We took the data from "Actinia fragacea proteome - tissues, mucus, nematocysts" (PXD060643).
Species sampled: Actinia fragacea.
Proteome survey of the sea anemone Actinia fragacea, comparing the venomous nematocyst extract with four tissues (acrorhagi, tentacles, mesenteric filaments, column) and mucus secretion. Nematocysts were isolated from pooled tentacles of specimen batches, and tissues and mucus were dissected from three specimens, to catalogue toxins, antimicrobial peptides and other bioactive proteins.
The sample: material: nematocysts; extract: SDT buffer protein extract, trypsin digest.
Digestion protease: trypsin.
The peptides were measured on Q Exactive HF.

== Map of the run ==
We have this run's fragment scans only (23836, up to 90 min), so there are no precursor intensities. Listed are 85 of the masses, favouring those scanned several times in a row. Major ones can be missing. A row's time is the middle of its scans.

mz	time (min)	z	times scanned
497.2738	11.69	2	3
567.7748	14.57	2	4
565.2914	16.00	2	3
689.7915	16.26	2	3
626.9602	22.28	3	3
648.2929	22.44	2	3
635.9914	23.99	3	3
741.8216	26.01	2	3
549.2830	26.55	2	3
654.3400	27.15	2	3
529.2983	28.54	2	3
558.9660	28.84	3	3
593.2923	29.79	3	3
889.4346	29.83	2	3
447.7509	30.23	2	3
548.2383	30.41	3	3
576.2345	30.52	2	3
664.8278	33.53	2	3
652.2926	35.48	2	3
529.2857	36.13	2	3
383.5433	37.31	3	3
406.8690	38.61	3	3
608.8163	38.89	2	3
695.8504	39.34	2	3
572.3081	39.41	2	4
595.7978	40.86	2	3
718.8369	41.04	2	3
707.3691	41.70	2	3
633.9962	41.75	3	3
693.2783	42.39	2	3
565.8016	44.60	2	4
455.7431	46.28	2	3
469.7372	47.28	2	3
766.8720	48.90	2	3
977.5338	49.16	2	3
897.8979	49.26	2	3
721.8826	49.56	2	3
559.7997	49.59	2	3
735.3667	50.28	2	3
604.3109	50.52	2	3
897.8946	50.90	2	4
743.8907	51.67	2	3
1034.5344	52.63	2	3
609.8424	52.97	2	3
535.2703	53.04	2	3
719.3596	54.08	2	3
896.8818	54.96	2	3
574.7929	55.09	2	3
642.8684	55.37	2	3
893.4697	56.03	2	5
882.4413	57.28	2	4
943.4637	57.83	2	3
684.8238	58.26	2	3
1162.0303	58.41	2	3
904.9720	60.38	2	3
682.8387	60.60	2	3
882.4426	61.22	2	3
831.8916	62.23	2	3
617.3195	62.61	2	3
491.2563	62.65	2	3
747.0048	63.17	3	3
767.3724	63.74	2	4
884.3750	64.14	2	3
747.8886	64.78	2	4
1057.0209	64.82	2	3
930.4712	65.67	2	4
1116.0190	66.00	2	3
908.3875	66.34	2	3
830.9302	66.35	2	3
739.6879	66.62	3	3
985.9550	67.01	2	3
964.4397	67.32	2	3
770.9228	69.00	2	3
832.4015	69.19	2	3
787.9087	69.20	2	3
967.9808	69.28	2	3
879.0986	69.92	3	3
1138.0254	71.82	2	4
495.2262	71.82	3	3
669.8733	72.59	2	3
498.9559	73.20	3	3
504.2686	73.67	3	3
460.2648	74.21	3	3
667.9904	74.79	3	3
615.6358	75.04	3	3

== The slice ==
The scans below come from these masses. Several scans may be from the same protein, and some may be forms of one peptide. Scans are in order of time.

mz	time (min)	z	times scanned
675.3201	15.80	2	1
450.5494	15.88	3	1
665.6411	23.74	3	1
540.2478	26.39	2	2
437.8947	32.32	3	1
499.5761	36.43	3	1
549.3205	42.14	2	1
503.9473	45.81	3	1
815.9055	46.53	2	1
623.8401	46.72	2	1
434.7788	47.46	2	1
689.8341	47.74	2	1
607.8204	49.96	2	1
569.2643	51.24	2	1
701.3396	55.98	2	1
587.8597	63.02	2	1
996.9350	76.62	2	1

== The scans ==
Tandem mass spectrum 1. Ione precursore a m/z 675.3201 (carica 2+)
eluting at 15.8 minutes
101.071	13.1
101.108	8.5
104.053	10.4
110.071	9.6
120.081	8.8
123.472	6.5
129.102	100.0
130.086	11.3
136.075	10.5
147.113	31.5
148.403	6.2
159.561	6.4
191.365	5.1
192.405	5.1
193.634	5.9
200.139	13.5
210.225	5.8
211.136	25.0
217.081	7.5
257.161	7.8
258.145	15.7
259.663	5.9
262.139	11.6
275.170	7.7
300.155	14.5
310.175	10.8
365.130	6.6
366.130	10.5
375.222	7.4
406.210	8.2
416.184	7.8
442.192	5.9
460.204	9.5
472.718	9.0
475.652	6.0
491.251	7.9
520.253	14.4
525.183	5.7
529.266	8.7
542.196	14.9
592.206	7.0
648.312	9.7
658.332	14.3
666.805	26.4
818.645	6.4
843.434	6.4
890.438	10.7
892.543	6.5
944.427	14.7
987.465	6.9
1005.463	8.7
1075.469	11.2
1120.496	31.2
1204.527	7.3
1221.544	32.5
Likeliest peptide: KTDDELQNMQK
Conf.: secure, 99%
Source protein: Uncharacterized protein LOC116287358 isoform X1 (LOC116287358, A0A6P8H366, Actinia tenebrosa)
Identified fragments:
Imm-Q 101.071
a1 101.108
Imm-M 104.053
y1-H2O 129.102
y1-NH3 130.086
y1 147.113
internal-TD 217.081
y2-H2O 257.161
y2-NH3 258.145
y2 275.170
y3 406.210
b4-H2O 442.192
b4 460.204
b8++ 472.718
y4 520.253
y5 648.312
prec-NH3++ 666.805
y7 890.438
b8 944.427
y8 1005.463
b9 1075.469
y9 1120.496
y10 1221.544

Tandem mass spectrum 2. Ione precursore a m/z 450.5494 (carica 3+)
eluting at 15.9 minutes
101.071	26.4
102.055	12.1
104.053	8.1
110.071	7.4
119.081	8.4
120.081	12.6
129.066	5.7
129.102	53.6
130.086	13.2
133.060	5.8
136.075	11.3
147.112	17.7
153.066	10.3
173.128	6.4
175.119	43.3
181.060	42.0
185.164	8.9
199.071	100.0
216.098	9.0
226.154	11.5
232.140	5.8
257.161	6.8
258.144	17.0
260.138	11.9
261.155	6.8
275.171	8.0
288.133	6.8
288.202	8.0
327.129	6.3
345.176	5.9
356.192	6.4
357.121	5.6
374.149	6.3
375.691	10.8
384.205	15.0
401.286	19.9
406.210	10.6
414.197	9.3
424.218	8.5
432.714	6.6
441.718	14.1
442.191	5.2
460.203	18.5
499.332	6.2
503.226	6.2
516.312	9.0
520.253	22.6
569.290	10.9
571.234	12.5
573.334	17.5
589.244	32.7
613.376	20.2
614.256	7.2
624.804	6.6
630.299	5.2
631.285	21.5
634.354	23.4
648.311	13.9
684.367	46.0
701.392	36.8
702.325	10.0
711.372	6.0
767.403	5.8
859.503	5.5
The same neutral mass as scan 1, at another charge and at about the same time. Shared peaks include scan 1's b4, y1, y2, y3, y4 and y5.
Likeliest peptide: KTDDELQNMQK
Conf.: secure, 99%
Source protein: Uncharacterized protein LOC116287358 isoform X1 (LOC116287358, A0A6P8H366, Actinia tenebrosa)
Identified fragments:
Imm-Q 101.071
Imm-E 102.055
Imm-M 104.053
y1-H2O 129.102
y1-NH3 130.086
y1 147.112
y2-H2O 257.161
y2-NH3 258.144
y2 275.171
b3 345.176
internal-LQN 356.192
internal-QNM 374.149
y3 406.210
b4-H2O 442.191
b4 460.203
y4-NH3 503.226
y4 520.253
b5-H2O 571.234
b5 589.244
y5-NH3 631.285
y5 648.311
b6 702.325

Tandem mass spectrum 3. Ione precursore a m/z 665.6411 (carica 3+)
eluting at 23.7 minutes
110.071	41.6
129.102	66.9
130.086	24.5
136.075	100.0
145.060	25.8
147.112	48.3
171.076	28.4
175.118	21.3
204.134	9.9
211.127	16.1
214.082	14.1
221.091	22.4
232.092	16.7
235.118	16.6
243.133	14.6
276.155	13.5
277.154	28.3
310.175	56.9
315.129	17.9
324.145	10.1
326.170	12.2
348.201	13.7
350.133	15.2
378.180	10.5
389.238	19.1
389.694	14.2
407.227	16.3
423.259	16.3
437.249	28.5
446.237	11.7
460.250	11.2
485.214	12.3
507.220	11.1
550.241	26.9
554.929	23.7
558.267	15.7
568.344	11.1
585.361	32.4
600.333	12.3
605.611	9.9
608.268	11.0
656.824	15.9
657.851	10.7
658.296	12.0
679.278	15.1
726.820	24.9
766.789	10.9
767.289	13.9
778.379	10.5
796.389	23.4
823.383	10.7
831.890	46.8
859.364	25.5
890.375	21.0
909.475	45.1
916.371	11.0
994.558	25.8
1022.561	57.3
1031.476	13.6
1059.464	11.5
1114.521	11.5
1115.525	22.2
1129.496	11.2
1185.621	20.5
Likeliest peptide: SGSTPLHWAAQGGHTEC(cam)AK
Conf.: secure, 99%
Source protein: Osteoclast-stimulating factor 1 (LOC116295876, A0A6P8I444, Actinia tenebrosa)
Identified fragments:
Imm-H 110.071
y1-H2O 129.102
y1-NH3 130.086
b2 145.060
y1 147.112
b3-H2O 214.082
b3 232.092
b4-H2O 315.129
internal-PLH 348.201
y3 378.180
y9-H2O++ 485.214
y4 507.220
y5 608.268
y12++ 658.296
y13++ 726.820
y15-NH3++ 823.383
y15++ 831.890
y8 859.364
y11 1129.496

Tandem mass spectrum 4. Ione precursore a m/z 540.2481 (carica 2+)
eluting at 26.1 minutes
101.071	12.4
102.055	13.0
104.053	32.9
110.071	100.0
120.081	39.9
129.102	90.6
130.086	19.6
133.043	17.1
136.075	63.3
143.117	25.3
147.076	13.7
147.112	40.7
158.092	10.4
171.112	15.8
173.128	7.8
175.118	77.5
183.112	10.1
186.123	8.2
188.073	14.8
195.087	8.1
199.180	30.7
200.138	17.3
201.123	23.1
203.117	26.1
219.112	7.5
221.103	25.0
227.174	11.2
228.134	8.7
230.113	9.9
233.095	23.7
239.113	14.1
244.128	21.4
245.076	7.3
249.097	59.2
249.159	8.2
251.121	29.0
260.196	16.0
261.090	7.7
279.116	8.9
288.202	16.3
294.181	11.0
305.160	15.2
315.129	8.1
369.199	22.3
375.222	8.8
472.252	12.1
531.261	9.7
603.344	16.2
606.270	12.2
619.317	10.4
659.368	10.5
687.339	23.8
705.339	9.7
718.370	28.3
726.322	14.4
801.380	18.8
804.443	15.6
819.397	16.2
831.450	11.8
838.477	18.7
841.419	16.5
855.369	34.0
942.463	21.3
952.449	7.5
Likeliest peptide: MEC(cam)ANVDLK
Conf.: probable, 90%
Source protein: Sorting nexin-30-like (LOC116300180, A0A6P8IBU1, Actinia tenebrosa)
Identified fragments:
Imm-E 102.055
Imm-M 104.053
y1-H2O 129.102
y1-NH3 130.086
Imm-C(cam) 133.043
y1 147.112
a2 233.095
y2 260.196
b2 261.090
y3 375.222
y6 659.368
y7-H2O 801.380
y7 819.397

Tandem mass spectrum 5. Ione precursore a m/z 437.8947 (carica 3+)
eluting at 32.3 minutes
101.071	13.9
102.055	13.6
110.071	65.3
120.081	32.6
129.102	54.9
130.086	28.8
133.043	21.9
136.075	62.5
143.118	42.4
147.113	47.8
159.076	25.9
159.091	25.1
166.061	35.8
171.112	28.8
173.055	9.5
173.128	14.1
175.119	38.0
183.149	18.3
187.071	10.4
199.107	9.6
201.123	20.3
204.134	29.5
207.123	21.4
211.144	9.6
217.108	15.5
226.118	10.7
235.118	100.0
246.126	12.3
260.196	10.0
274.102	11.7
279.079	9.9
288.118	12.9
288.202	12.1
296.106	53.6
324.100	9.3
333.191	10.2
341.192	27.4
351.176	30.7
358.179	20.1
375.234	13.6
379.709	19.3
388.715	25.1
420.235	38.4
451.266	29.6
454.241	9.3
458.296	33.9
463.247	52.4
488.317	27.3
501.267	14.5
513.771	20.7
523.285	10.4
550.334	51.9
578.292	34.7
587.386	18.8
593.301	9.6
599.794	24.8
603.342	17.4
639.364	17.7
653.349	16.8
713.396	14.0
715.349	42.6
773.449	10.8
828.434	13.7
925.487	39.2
Likeliest peptide: LGDTPLHSASWK
Conf.: secure, 99%
Source protein: Osteoclast-stimulating factor 1 (LOC116295876, A0A6P8I444, Actinia tenebrosa)
Identified fragments:
Imm-H 110.071
y1-H2O 129.102
y1-NH3 130.086
a2 143.118
y1 147.113
Imm-W 159.091
b2 171.112
internal-GDT 274.102
y2 333.191
y6++ 358.179
y8-H2O++ 454.241
y8++ 463.247
y9++ 513.771
y5 578.292
internal-PLHSAS 593.301
y11++ 599.794
y6 715.349
y7 828.434
y8 925.487

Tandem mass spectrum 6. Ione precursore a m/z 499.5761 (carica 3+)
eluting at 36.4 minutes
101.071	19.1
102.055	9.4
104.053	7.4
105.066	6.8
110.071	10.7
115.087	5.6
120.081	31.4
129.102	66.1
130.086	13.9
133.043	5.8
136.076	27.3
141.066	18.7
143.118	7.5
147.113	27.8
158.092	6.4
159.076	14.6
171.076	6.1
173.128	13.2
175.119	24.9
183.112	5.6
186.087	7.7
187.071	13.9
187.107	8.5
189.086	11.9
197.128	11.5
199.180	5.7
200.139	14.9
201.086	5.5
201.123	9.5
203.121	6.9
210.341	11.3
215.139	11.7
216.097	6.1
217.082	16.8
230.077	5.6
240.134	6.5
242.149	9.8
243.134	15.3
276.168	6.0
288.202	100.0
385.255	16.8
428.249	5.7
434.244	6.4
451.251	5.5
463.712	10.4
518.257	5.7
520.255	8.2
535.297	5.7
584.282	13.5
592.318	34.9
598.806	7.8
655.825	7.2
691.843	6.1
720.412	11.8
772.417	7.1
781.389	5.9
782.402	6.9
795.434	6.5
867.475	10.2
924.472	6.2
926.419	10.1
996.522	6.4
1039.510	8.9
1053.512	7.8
Likeliest peptide: ADNAEEFKGFVNR
Conf.: secure, 99%
Source protein: Uncharacterized protein LOC116287358 isoform X1 (LOC116287358, A0A6P8H366, Actinia tenebrosa)
Identified fragments:
Imm-E 102.055
Imm-F 120.081
y1-NH3 158.092
a2 159.076
y1 175.119
b2 187.071
y7++ 434.244
y4 535.297
y5 592.318
y10++ 598.806
y11++ 655.825
y6 720.412
y7 867.475
y8 996.522

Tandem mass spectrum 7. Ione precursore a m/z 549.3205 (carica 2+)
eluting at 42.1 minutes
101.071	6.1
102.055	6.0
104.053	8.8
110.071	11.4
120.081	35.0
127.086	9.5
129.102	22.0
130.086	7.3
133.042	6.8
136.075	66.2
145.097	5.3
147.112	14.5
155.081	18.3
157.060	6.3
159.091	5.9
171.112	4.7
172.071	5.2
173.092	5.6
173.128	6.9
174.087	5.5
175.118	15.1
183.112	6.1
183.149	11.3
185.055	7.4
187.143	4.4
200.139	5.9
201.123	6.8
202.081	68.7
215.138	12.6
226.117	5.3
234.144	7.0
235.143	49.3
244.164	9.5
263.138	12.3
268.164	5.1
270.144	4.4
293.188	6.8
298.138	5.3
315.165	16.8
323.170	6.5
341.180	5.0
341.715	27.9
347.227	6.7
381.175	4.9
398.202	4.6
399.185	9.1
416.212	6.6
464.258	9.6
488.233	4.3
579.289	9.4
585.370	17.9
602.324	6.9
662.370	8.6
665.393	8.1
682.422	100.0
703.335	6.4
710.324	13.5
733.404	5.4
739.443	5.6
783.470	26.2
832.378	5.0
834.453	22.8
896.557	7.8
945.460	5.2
Likeliest peptide: SNLTPPVTLR
Conf.: secure, 99%
Source protein: Poly(RC)-binding protein 3-like (LOC116296707, A0A6P8HW35, Actinia tenebrosa)
Identified fragments:
a2 174.087
y1 175.118
b2-NH3 185.055
b2 202.081
y5++ 293.188
b3-NH3 298.138
b3 315.165
y6++ 341.715
b4-H2O 398.202
b4-NH3 399.185
b4 416.212
y5 585.370
y6-NH3 665.393
y6 682.422
y7 783.470
y8 896.557

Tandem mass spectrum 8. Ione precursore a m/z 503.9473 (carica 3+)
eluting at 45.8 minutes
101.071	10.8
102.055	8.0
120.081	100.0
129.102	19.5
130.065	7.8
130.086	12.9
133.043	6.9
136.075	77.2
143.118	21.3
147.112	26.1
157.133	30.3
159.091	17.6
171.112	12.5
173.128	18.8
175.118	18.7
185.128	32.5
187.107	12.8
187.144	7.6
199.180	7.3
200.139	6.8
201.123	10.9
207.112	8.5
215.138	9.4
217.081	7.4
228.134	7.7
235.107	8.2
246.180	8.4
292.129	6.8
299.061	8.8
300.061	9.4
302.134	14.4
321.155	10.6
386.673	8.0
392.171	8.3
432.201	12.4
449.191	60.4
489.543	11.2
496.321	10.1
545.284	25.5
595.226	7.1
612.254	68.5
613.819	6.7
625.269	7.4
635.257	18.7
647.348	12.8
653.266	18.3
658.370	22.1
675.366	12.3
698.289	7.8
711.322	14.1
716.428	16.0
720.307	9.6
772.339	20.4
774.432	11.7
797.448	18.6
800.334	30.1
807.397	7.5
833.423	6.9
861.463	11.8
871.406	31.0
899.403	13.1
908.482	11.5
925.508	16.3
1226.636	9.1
Likeliest peptide: IAVSDVQDSVHLVK
Conf.: secure, 99%
Source protein: Splicing factor 3B subunit 3 (LOC116300585, A0A6P8I9Q4, Actinia tenebrosa)
Identified fragments:
Imm-Q 101.071
y1-H2O 129.102
y1-NH3 130.086
y1 147.112
a2 157.133
b2 185.128
y2 246.180
y4 496.321
y11++ 613.819
y7 797.448
y8-NH3 908.482
y8 925.508
y11 1226.636

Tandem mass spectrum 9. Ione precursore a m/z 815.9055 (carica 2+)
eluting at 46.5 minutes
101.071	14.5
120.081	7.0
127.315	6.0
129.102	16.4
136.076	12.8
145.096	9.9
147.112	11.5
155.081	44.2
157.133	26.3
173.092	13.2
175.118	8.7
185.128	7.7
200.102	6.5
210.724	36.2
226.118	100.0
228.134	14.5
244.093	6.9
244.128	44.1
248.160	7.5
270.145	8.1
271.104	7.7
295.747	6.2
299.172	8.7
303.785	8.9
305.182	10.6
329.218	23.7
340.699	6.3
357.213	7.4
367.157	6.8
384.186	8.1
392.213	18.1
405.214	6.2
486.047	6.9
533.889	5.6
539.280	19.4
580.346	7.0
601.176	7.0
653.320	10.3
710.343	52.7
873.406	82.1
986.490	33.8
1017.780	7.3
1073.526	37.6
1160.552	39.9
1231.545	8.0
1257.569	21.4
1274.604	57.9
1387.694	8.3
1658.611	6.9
Likeliest peptide: ATAINSSIYGNFSGTK
Conf.: secure, 99%
Source protein: Splicing factor 3B subunit 3 (LOC116300585, A0A6P8I9Q4, Actinia tenebrosa)
Identified fragments:
Imm-F 120.081
y1-H2O 129.102
Imm-Y 136.076
a2 145.096
y1 147.112
b2-H2O 155.081
internal-AI-CO 157.133
b2 173.092
internal-AI 185.128
b3-H2O 226.118
internal-IN 228.134
b3 244.128
y2 248.160
internal-AIN 299.172
y3 305.182
a4 329.218
b4 357.213
y4 392.213
y5 539.280
y6 653.320
y7 710.343
y8 873.406
y9 986.490
y10 1073.526
y11 1160.552
y12-NH3 1257.569
y12 1274.604
y13 1387.694

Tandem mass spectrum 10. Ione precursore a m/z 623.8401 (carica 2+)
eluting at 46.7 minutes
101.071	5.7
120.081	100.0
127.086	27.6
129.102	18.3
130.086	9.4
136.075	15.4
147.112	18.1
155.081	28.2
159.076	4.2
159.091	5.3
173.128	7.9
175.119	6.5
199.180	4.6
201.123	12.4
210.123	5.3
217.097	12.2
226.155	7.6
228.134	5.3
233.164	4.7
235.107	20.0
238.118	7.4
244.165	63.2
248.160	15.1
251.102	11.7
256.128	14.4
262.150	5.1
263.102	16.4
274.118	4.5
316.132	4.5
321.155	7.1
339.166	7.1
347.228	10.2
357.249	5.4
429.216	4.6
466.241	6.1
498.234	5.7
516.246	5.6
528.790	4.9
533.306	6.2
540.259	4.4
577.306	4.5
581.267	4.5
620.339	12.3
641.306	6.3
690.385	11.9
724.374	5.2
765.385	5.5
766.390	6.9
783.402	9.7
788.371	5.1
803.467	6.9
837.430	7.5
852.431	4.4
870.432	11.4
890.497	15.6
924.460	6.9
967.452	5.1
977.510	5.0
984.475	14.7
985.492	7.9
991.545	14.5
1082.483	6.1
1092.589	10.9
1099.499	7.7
Likeliest peptide: GPTTSLTMTIPK
Conf.: secure, 99%
Source protein: Poly(RC)-binding protein 3-like (LOC116296707, A0A6P8HW35, Actinia tenebrosa)
Identified fragments:
a2 127.086
y1-H2O 129.102
y1-NH3 130.086
y1 147.112
b2 155.081
y2-H2O 226.155
a3 228.134
b3-H2O 238.118
y2 244.165
b3 256.128
b4-H2O 339.166
y3 357.249
y6 690.385
y7 803.467
y8 890.497
b10-H2O 985.492
y9 991.545
y10 1092.589
Looks chimeric with: FDNSYSWVTK (2+), giving y2 248.160, b2 263.102, y3 347.228, y4 533.306, y5 620.339, y6 783.402, y7 870.432, y8 984.475, y9 1099.499

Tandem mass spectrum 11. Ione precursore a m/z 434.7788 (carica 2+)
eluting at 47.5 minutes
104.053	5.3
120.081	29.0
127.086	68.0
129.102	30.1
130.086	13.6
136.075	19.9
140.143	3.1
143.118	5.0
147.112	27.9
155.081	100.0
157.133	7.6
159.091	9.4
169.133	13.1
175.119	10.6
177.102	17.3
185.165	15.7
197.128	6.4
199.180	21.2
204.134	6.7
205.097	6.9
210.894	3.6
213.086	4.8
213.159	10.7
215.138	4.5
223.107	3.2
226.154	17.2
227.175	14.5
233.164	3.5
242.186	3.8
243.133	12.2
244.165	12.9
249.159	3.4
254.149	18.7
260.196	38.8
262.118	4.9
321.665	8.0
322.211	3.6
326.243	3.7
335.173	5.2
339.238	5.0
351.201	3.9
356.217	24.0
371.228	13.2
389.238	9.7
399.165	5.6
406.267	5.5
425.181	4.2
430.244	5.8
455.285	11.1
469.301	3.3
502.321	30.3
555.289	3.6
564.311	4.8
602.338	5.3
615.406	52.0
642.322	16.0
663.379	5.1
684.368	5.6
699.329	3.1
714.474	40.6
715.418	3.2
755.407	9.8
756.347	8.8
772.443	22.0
Likeliest peptide: GPVLLEIK
Conf.: secure, 99%
Source protein: 2-hydroxyacyl-CoA lyase 2 (LOC116287539, A0A6P8H390, Actinia tenebrosa)
Identified fragments:
a2 127.086
y1-H2O 129.102
y1-NH3 130.086
y1 147.112
b2 155.081
internal-PV-CO 169.133
internal-VL-CO 185.165
internal-PV 197.128
internal-LL-CO 199.180
internal-VL 213.159
internal-LE-CO 215.138
a3 226.154
internal-LL 227.175
y2-H2O 242.186
internal-LE 243.133
b3 254.149
y2 260.196
internal-VLL 326.243
internal-LLE 356.217
y3-H2O 371.228
y3 389.238
y7++ 406.267
internal-VLLE 455.285
internal-LLEI 469.301
y4 502.321
y5 615.406
y6 714.474

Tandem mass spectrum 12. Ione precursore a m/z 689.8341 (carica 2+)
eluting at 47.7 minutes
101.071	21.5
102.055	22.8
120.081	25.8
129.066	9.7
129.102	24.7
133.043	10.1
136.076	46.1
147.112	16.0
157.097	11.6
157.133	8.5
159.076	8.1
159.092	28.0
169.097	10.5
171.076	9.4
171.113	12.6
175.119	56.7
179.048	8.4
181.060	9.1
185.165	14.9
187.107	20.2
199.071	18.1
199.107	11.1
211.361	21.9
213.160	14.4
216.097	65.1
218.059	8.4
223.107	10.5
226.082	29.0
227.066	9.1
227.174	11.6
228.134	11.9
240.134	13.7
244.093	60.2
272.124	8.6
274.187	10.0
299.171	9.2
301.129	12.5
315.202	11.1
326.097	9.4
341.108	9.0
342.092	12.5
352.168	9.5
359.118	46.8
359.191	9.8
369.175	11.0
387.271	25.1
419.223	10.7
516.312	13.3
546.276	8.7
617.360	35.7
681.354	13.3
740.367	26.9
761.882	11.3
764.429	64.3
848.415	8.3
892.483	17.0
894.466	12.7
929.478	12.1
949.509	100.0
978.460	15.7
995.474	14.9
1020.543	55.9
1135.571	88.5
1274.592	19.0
Likeliest peptide: NEDAGQFTELVR
Conf.: secure, 99%
Source protein: 2-hydroxyacyl-CoA lyase 2 (LOC116287539, A0A6P8H390, Actinia tenebrosa)
Identified fragments:
Imm-Q 101.071
Imm-E 102.055
Imm-F 120.081
internal-AG 129.066
y1 175.119
internal-LV-CO 185.165
internal-LV 213.160
a2 216.097
b2-H2O 226.082
b2-NH3 227.066
b2 244.093
y2 274.187
b3-H2O 341.108
b3-NH3 342.092
b3 359.118
y3 387.271
y4 516.312
y5 617.360
y6 764.429
y7 892.483
y8 949.509
y9 1020.543
y10 1135.571

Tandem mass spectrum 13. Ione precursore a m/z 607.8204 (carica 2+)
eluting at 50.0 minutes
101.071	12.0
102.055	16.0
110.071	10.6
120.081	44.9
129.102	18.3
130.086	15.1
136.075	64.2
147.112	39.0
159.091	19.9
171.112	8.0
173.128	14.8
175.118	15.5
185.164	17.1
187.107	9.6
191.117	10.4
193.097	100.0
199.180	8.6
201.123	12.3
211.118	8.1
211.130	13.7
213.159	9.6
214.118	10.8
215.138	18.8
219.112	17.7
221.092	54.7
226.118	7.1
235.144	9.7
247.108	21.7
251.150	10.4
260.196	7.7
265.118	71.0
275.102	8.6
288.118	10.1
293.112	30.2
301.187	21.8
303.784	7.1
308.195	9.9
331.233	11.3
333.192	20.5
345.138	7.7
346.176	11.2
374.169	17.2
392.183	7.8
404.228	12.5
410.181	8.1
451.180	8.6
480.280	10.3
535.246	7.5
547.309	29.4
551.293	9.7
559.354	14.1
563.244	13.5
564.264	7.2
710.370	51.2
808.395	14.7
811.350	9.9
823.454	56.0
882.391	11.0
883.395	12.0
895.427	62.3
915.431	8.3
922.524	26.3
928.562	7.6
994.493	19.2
Likeliest peptide: EYVLYTDAIK
Conf.: secure, 99%
Source protein: Sorting nexin-30-like (LOC116300180, A0A6P8IBU1, Actinia tenebrosa)
Identified fragments:
a1 102.055
y1-H2O 129.102
y1-NH3 130.086
Imm-Y 136.075
y1 147.112
y2 260.196
a2 265.118
b2-H2O 275.102
internal-TDA 288.118
b2 293.112
y3 331.233
b3-H2O 374.169
b3 392.183
internal-YTDA 451.180
y5 547.309
y6 710.370
y7 823.454
y8 922.524
Looks chimeric with: GYVSEQFAWK (2+), giving b2 221.092, y2 333.192, y3 404.228, y4 551.293, y6 808.395, b8 882.391, y7 895.427, y8 994.493

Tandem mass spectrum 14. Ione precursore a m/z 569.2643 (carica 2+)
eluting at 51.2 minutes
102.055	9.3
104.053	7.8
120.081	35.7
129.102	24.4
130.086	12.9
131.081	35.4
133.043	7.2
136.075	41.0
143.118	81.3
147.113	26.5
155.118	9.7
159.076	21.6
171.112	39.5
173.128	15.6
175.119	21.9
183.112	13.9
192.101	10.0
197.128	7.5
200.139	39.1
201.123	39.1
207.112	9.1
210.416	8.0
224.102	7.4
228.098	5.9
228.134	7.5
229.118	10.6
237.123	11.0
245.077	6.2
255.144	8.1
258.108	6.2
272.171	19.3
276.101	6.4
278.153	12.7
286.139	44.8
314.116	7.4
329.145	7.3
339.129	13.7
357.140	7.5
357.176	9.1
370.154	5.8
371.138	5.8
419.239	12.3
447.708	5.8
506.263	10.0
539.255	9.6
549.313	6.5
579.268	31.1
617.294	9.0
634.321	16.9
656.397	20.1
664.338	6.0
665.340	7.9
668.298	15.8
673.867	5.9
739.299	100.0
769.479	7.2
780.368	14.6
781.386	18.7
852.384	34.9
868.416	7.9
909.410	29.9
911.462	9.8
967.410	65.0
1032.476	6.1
Likeliest peptide: (pyro)-QSASFQEVMK
Conf.: secure, 99%
Source protein: Uncharacterized protein LOC116287358 isoform X1 (LOC116287358, A0A6P8H366, Actinia tenebrosa)
Identified fragments:
Imm-E 102.055
Imm-M 104.053
Imm-F 120.081
y1-H2O 129.102
y1-NH3 130.086
y1 147.113
y2 278.153
a4 329.145
b4-H2O 339.129
b4 357.140
y4 506.263
y5-NH3 617.294
y5 634.321
y6 781.386
y7 868.416

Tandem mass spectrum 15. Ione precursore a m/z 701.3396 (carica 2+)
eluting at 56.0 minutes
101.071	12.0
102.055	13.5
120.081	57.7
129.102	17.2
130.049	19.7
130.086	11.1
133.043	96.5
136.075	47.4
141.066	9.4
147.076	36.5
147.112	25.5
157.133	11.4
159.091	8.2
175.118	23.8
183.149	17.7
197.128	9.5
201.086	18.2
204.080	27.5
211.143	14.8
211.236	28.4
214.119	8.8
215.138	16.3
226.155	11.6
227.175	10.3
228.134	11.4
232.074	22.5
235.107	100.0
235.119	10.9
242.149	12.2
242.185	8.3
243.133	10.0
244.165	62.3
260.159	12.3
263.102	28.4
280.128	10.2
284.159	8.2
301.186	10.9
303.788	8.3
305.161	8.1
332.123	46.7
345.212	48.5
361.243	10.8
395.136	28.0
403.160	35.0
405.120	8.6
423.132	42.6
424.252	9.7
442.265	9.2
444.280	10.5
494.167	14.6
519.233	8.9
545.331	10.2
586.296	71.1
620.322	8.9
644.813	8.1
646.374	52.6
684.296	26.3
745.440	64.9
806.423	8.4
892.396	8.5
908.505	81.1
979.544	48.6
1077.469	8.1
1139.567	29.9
Likeliest peptide: DFC(cam)AYVTTVTPK
Conf.: secure, 99%
Source protein: 2-hydroxyacyl-CoA lyase 2 (LOC116287539, A0A6P8H390, Actinia tenebrosa)
Identified fragments:
Imm-F 120.081
y1-H2O 129.102
y1-NH3 130.086
Imm-C(cam) 133.043
Imm-Y 136.075
y1 147.112
internal-C(cam)A-CO 204.080
y2-H2O 226.155
internal-C(cam)A 232.074
a2 235.107
y2 244.165
b2 263.102
y3 345.212
a3 395.136
b3-H2O 405.120
b3 423.132
y4 444.280
b4 494.167
y5 545.331
y6 646.374
y7 745.440
y8 908.505
y9 979.544
y10 1139.567

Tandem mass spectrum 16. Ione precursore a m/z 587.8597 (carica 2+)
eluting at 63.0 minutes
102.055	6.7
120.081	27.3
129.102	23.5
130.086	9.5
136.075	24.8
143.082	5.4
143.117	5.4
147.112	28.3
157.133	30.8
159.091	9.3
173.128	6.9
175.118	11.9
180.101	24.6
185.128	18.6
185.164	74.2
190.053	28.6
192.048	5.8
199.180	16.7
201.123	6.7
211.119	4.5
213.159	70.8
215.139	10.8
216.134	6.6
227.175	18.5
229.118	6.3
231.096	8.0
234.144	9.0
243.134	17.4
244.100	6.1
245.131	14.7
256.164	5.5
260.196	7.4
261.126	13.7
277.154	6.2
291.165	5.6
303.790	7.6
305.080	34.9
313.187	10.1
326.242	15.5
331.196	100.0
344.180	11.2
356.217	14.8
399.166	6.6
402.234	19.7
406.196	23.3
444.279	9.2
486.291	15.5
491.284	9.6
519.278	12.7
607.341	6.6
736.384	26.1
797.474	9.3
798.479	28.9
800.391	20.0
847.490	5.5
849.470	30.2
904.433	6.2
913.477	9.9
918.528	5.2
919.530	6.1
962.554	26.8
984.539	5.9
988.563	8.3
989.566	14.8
Likeliest peptide: IVILEYIPSK
Conf.: secure, 99%
Source protein: Splicing factor 3B subunit 3 (LOC116300585, A0A6P8I9Q4, Actinia tenebrosa)
Identified fragments:
Imm-E 102.055
y1-H2O 129.102
y1-NH3 130.086
Imm-Y 136.075
y1 147.112
a2 185.164
internal-IL-CO 199.180
b2 213.159
internal-LE-CO 215.139
y2-H2O 216.134
internal-IL 227.175
y2 234.144
internal-LE 243.134
internal-YI 277.154
y3-H2O 313.187
b3 326.242
y3 331.196
internal-ILE 356.217
internal-LEY 406.196
y4 444.279
internal-ILEY 519.278
y5 607.341
y6 736.384
y7 849.470
y8 962.554

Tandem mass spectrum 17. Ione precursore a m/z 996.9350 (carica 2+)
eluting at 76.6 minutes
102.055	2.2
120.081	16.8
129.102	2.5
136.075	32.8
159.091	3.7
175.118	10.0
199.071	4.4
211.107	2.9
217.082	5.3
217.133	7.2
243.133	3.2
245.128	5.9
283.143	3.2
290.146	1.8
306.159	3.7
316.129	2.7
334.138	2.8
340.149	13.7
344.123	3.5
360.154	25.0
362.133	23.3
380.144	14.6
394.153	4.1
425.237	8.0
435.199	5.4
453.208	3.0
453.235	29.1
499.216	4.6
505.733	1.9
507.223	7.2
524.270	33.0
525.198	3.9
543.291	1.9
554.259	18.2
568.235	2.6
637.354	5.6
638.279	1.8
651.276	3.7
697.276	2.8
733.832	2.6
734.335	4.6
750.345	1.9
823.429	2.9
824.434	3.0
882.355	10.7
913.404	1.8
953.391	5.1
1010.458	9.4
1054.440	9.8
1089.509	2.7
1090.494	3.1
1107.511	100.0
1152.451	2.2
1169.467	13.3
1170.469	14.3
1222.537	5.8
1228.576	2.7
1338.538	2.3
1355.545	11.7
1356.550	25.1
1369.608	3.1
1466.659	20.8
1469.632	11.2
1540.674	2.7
Likeliest peptide: unknown

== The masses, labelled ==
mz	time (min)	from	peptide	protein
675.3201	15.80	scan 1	KTDDELQNMQK	Uncharacterized protein LOC116287358 isoform X1 (A0A6P8H366)
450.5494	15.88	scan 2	KTDDELQNMQK	Uncharacterized protein LOC116287358 isoform X1 (A0A6P8H366)
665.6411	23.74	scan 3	SGSTPLHWAAQGGHTEC(cam)AK	Osteoclast-stimulating factor 1 (A0A6P8I444)
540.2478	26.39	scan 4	MEC(cam)ANVDLK	Sorting nexin-30-like (A0A6P8IBU1)
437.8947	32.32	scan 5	LGDTPLHSASWK	Osteoclast-stimulating factor 1 (A0A6P8I444)
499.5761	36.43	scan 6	ADNAEEFKGFVNR	Uncharacterized protein LOC116287358 isoform X1 (A0A6P8H366)
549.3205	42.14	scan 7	SNLTPPVTLR	Poly(RC)-binding protein 3-like (A0A6P8HW35)
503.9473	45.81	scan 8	IAVSDVQDSVHLVK	Splicing factor 3B subunit 3 (A0A6P8I9Q4)
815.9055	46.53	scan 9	ATAINSSIYGNFSGTK	Splicing factor 3B subunit 3 (A0A6P8I9Q4)
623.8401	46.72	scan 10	GPTTSLTMTIPK	Poly(RC)-binding protein 3-like (A0A6P8HW35)
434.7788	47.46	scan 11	GPVLLEIK	2-hydroxyacyl-CoA lyase 2 (A0A6P8H390)
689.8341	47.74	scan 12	NEDAGQFTELVR	2-hydroxyacyl-CoA lyase 2 (A0A6P8H390)
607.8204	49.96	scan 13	EYVLYTDAIK	Sorting nexin-30-like (A0A6P8IBU1)
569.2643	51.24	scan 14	(pyro)-QSASFQEVMK	Uncharacterized protein LOC116287358 isoform X1 (A0A6P8H366)
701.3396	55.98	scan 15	DFC(cam)AYVTTVTPK	2-hydroxyacyl-CoA lyase 2 (A0A6P8H390)
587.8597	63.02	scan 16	IVILEYIPSK	Splicing factor 3B subunit 3 (A0A6P8I9Q4)
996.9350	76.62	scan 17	unlabelled	-

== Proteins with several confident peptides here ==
- Scans 1, 2, 6 and 14: 3 peptides of Uncharacterized protein LOC116287358 isoform X1 (LOC116287358, A0A6P8H366, Actinia tenebrosa). These scans cover residues 43-55 and 81-101 of its 942 residues.
- Scans 3 and 5: 2 peptides of Osteoclast-stimulating factor 1 (LOC116295876, A0A6P8I444, Actinia tenebrosa). These scans cover residues 110-128 and 144-155 of its 212 residues.
- Scans 4 and 13: 2 peptides of Sorting nexin-30-like (LOC116300180, A0A6P8IBU1, Actinia tenebrosa). These scans cover residues 314-323 and 401-409 of its 468 residues.
- Scans 7 and 10: 2 peptides of Poly(RC)-binding protein 3-like (LOC116296707, A0A6P8HW35, Actinia tenebrosa). These scans cover residues 186-195 and 340-351 of its 436 residues.
- Scans 8, 9 and 16: 3 peptides of Splicing factor 3B subunit 3 (LOC116300585, A0A6P8I9Q4, Actinia tenebrosa). These scans cover residues 11-26, 87-96 and 1000-1013 of its 1217 residues.
- Scans 11, 12 and 15: 3 peptides of 2-hydroxyacyl-CoA lyase 2 (LOC116287539, A0A6P8H390, Actinia tenebrosa). These scans cover residues 60-71, 101-112 and 412-419 of its 450 residues.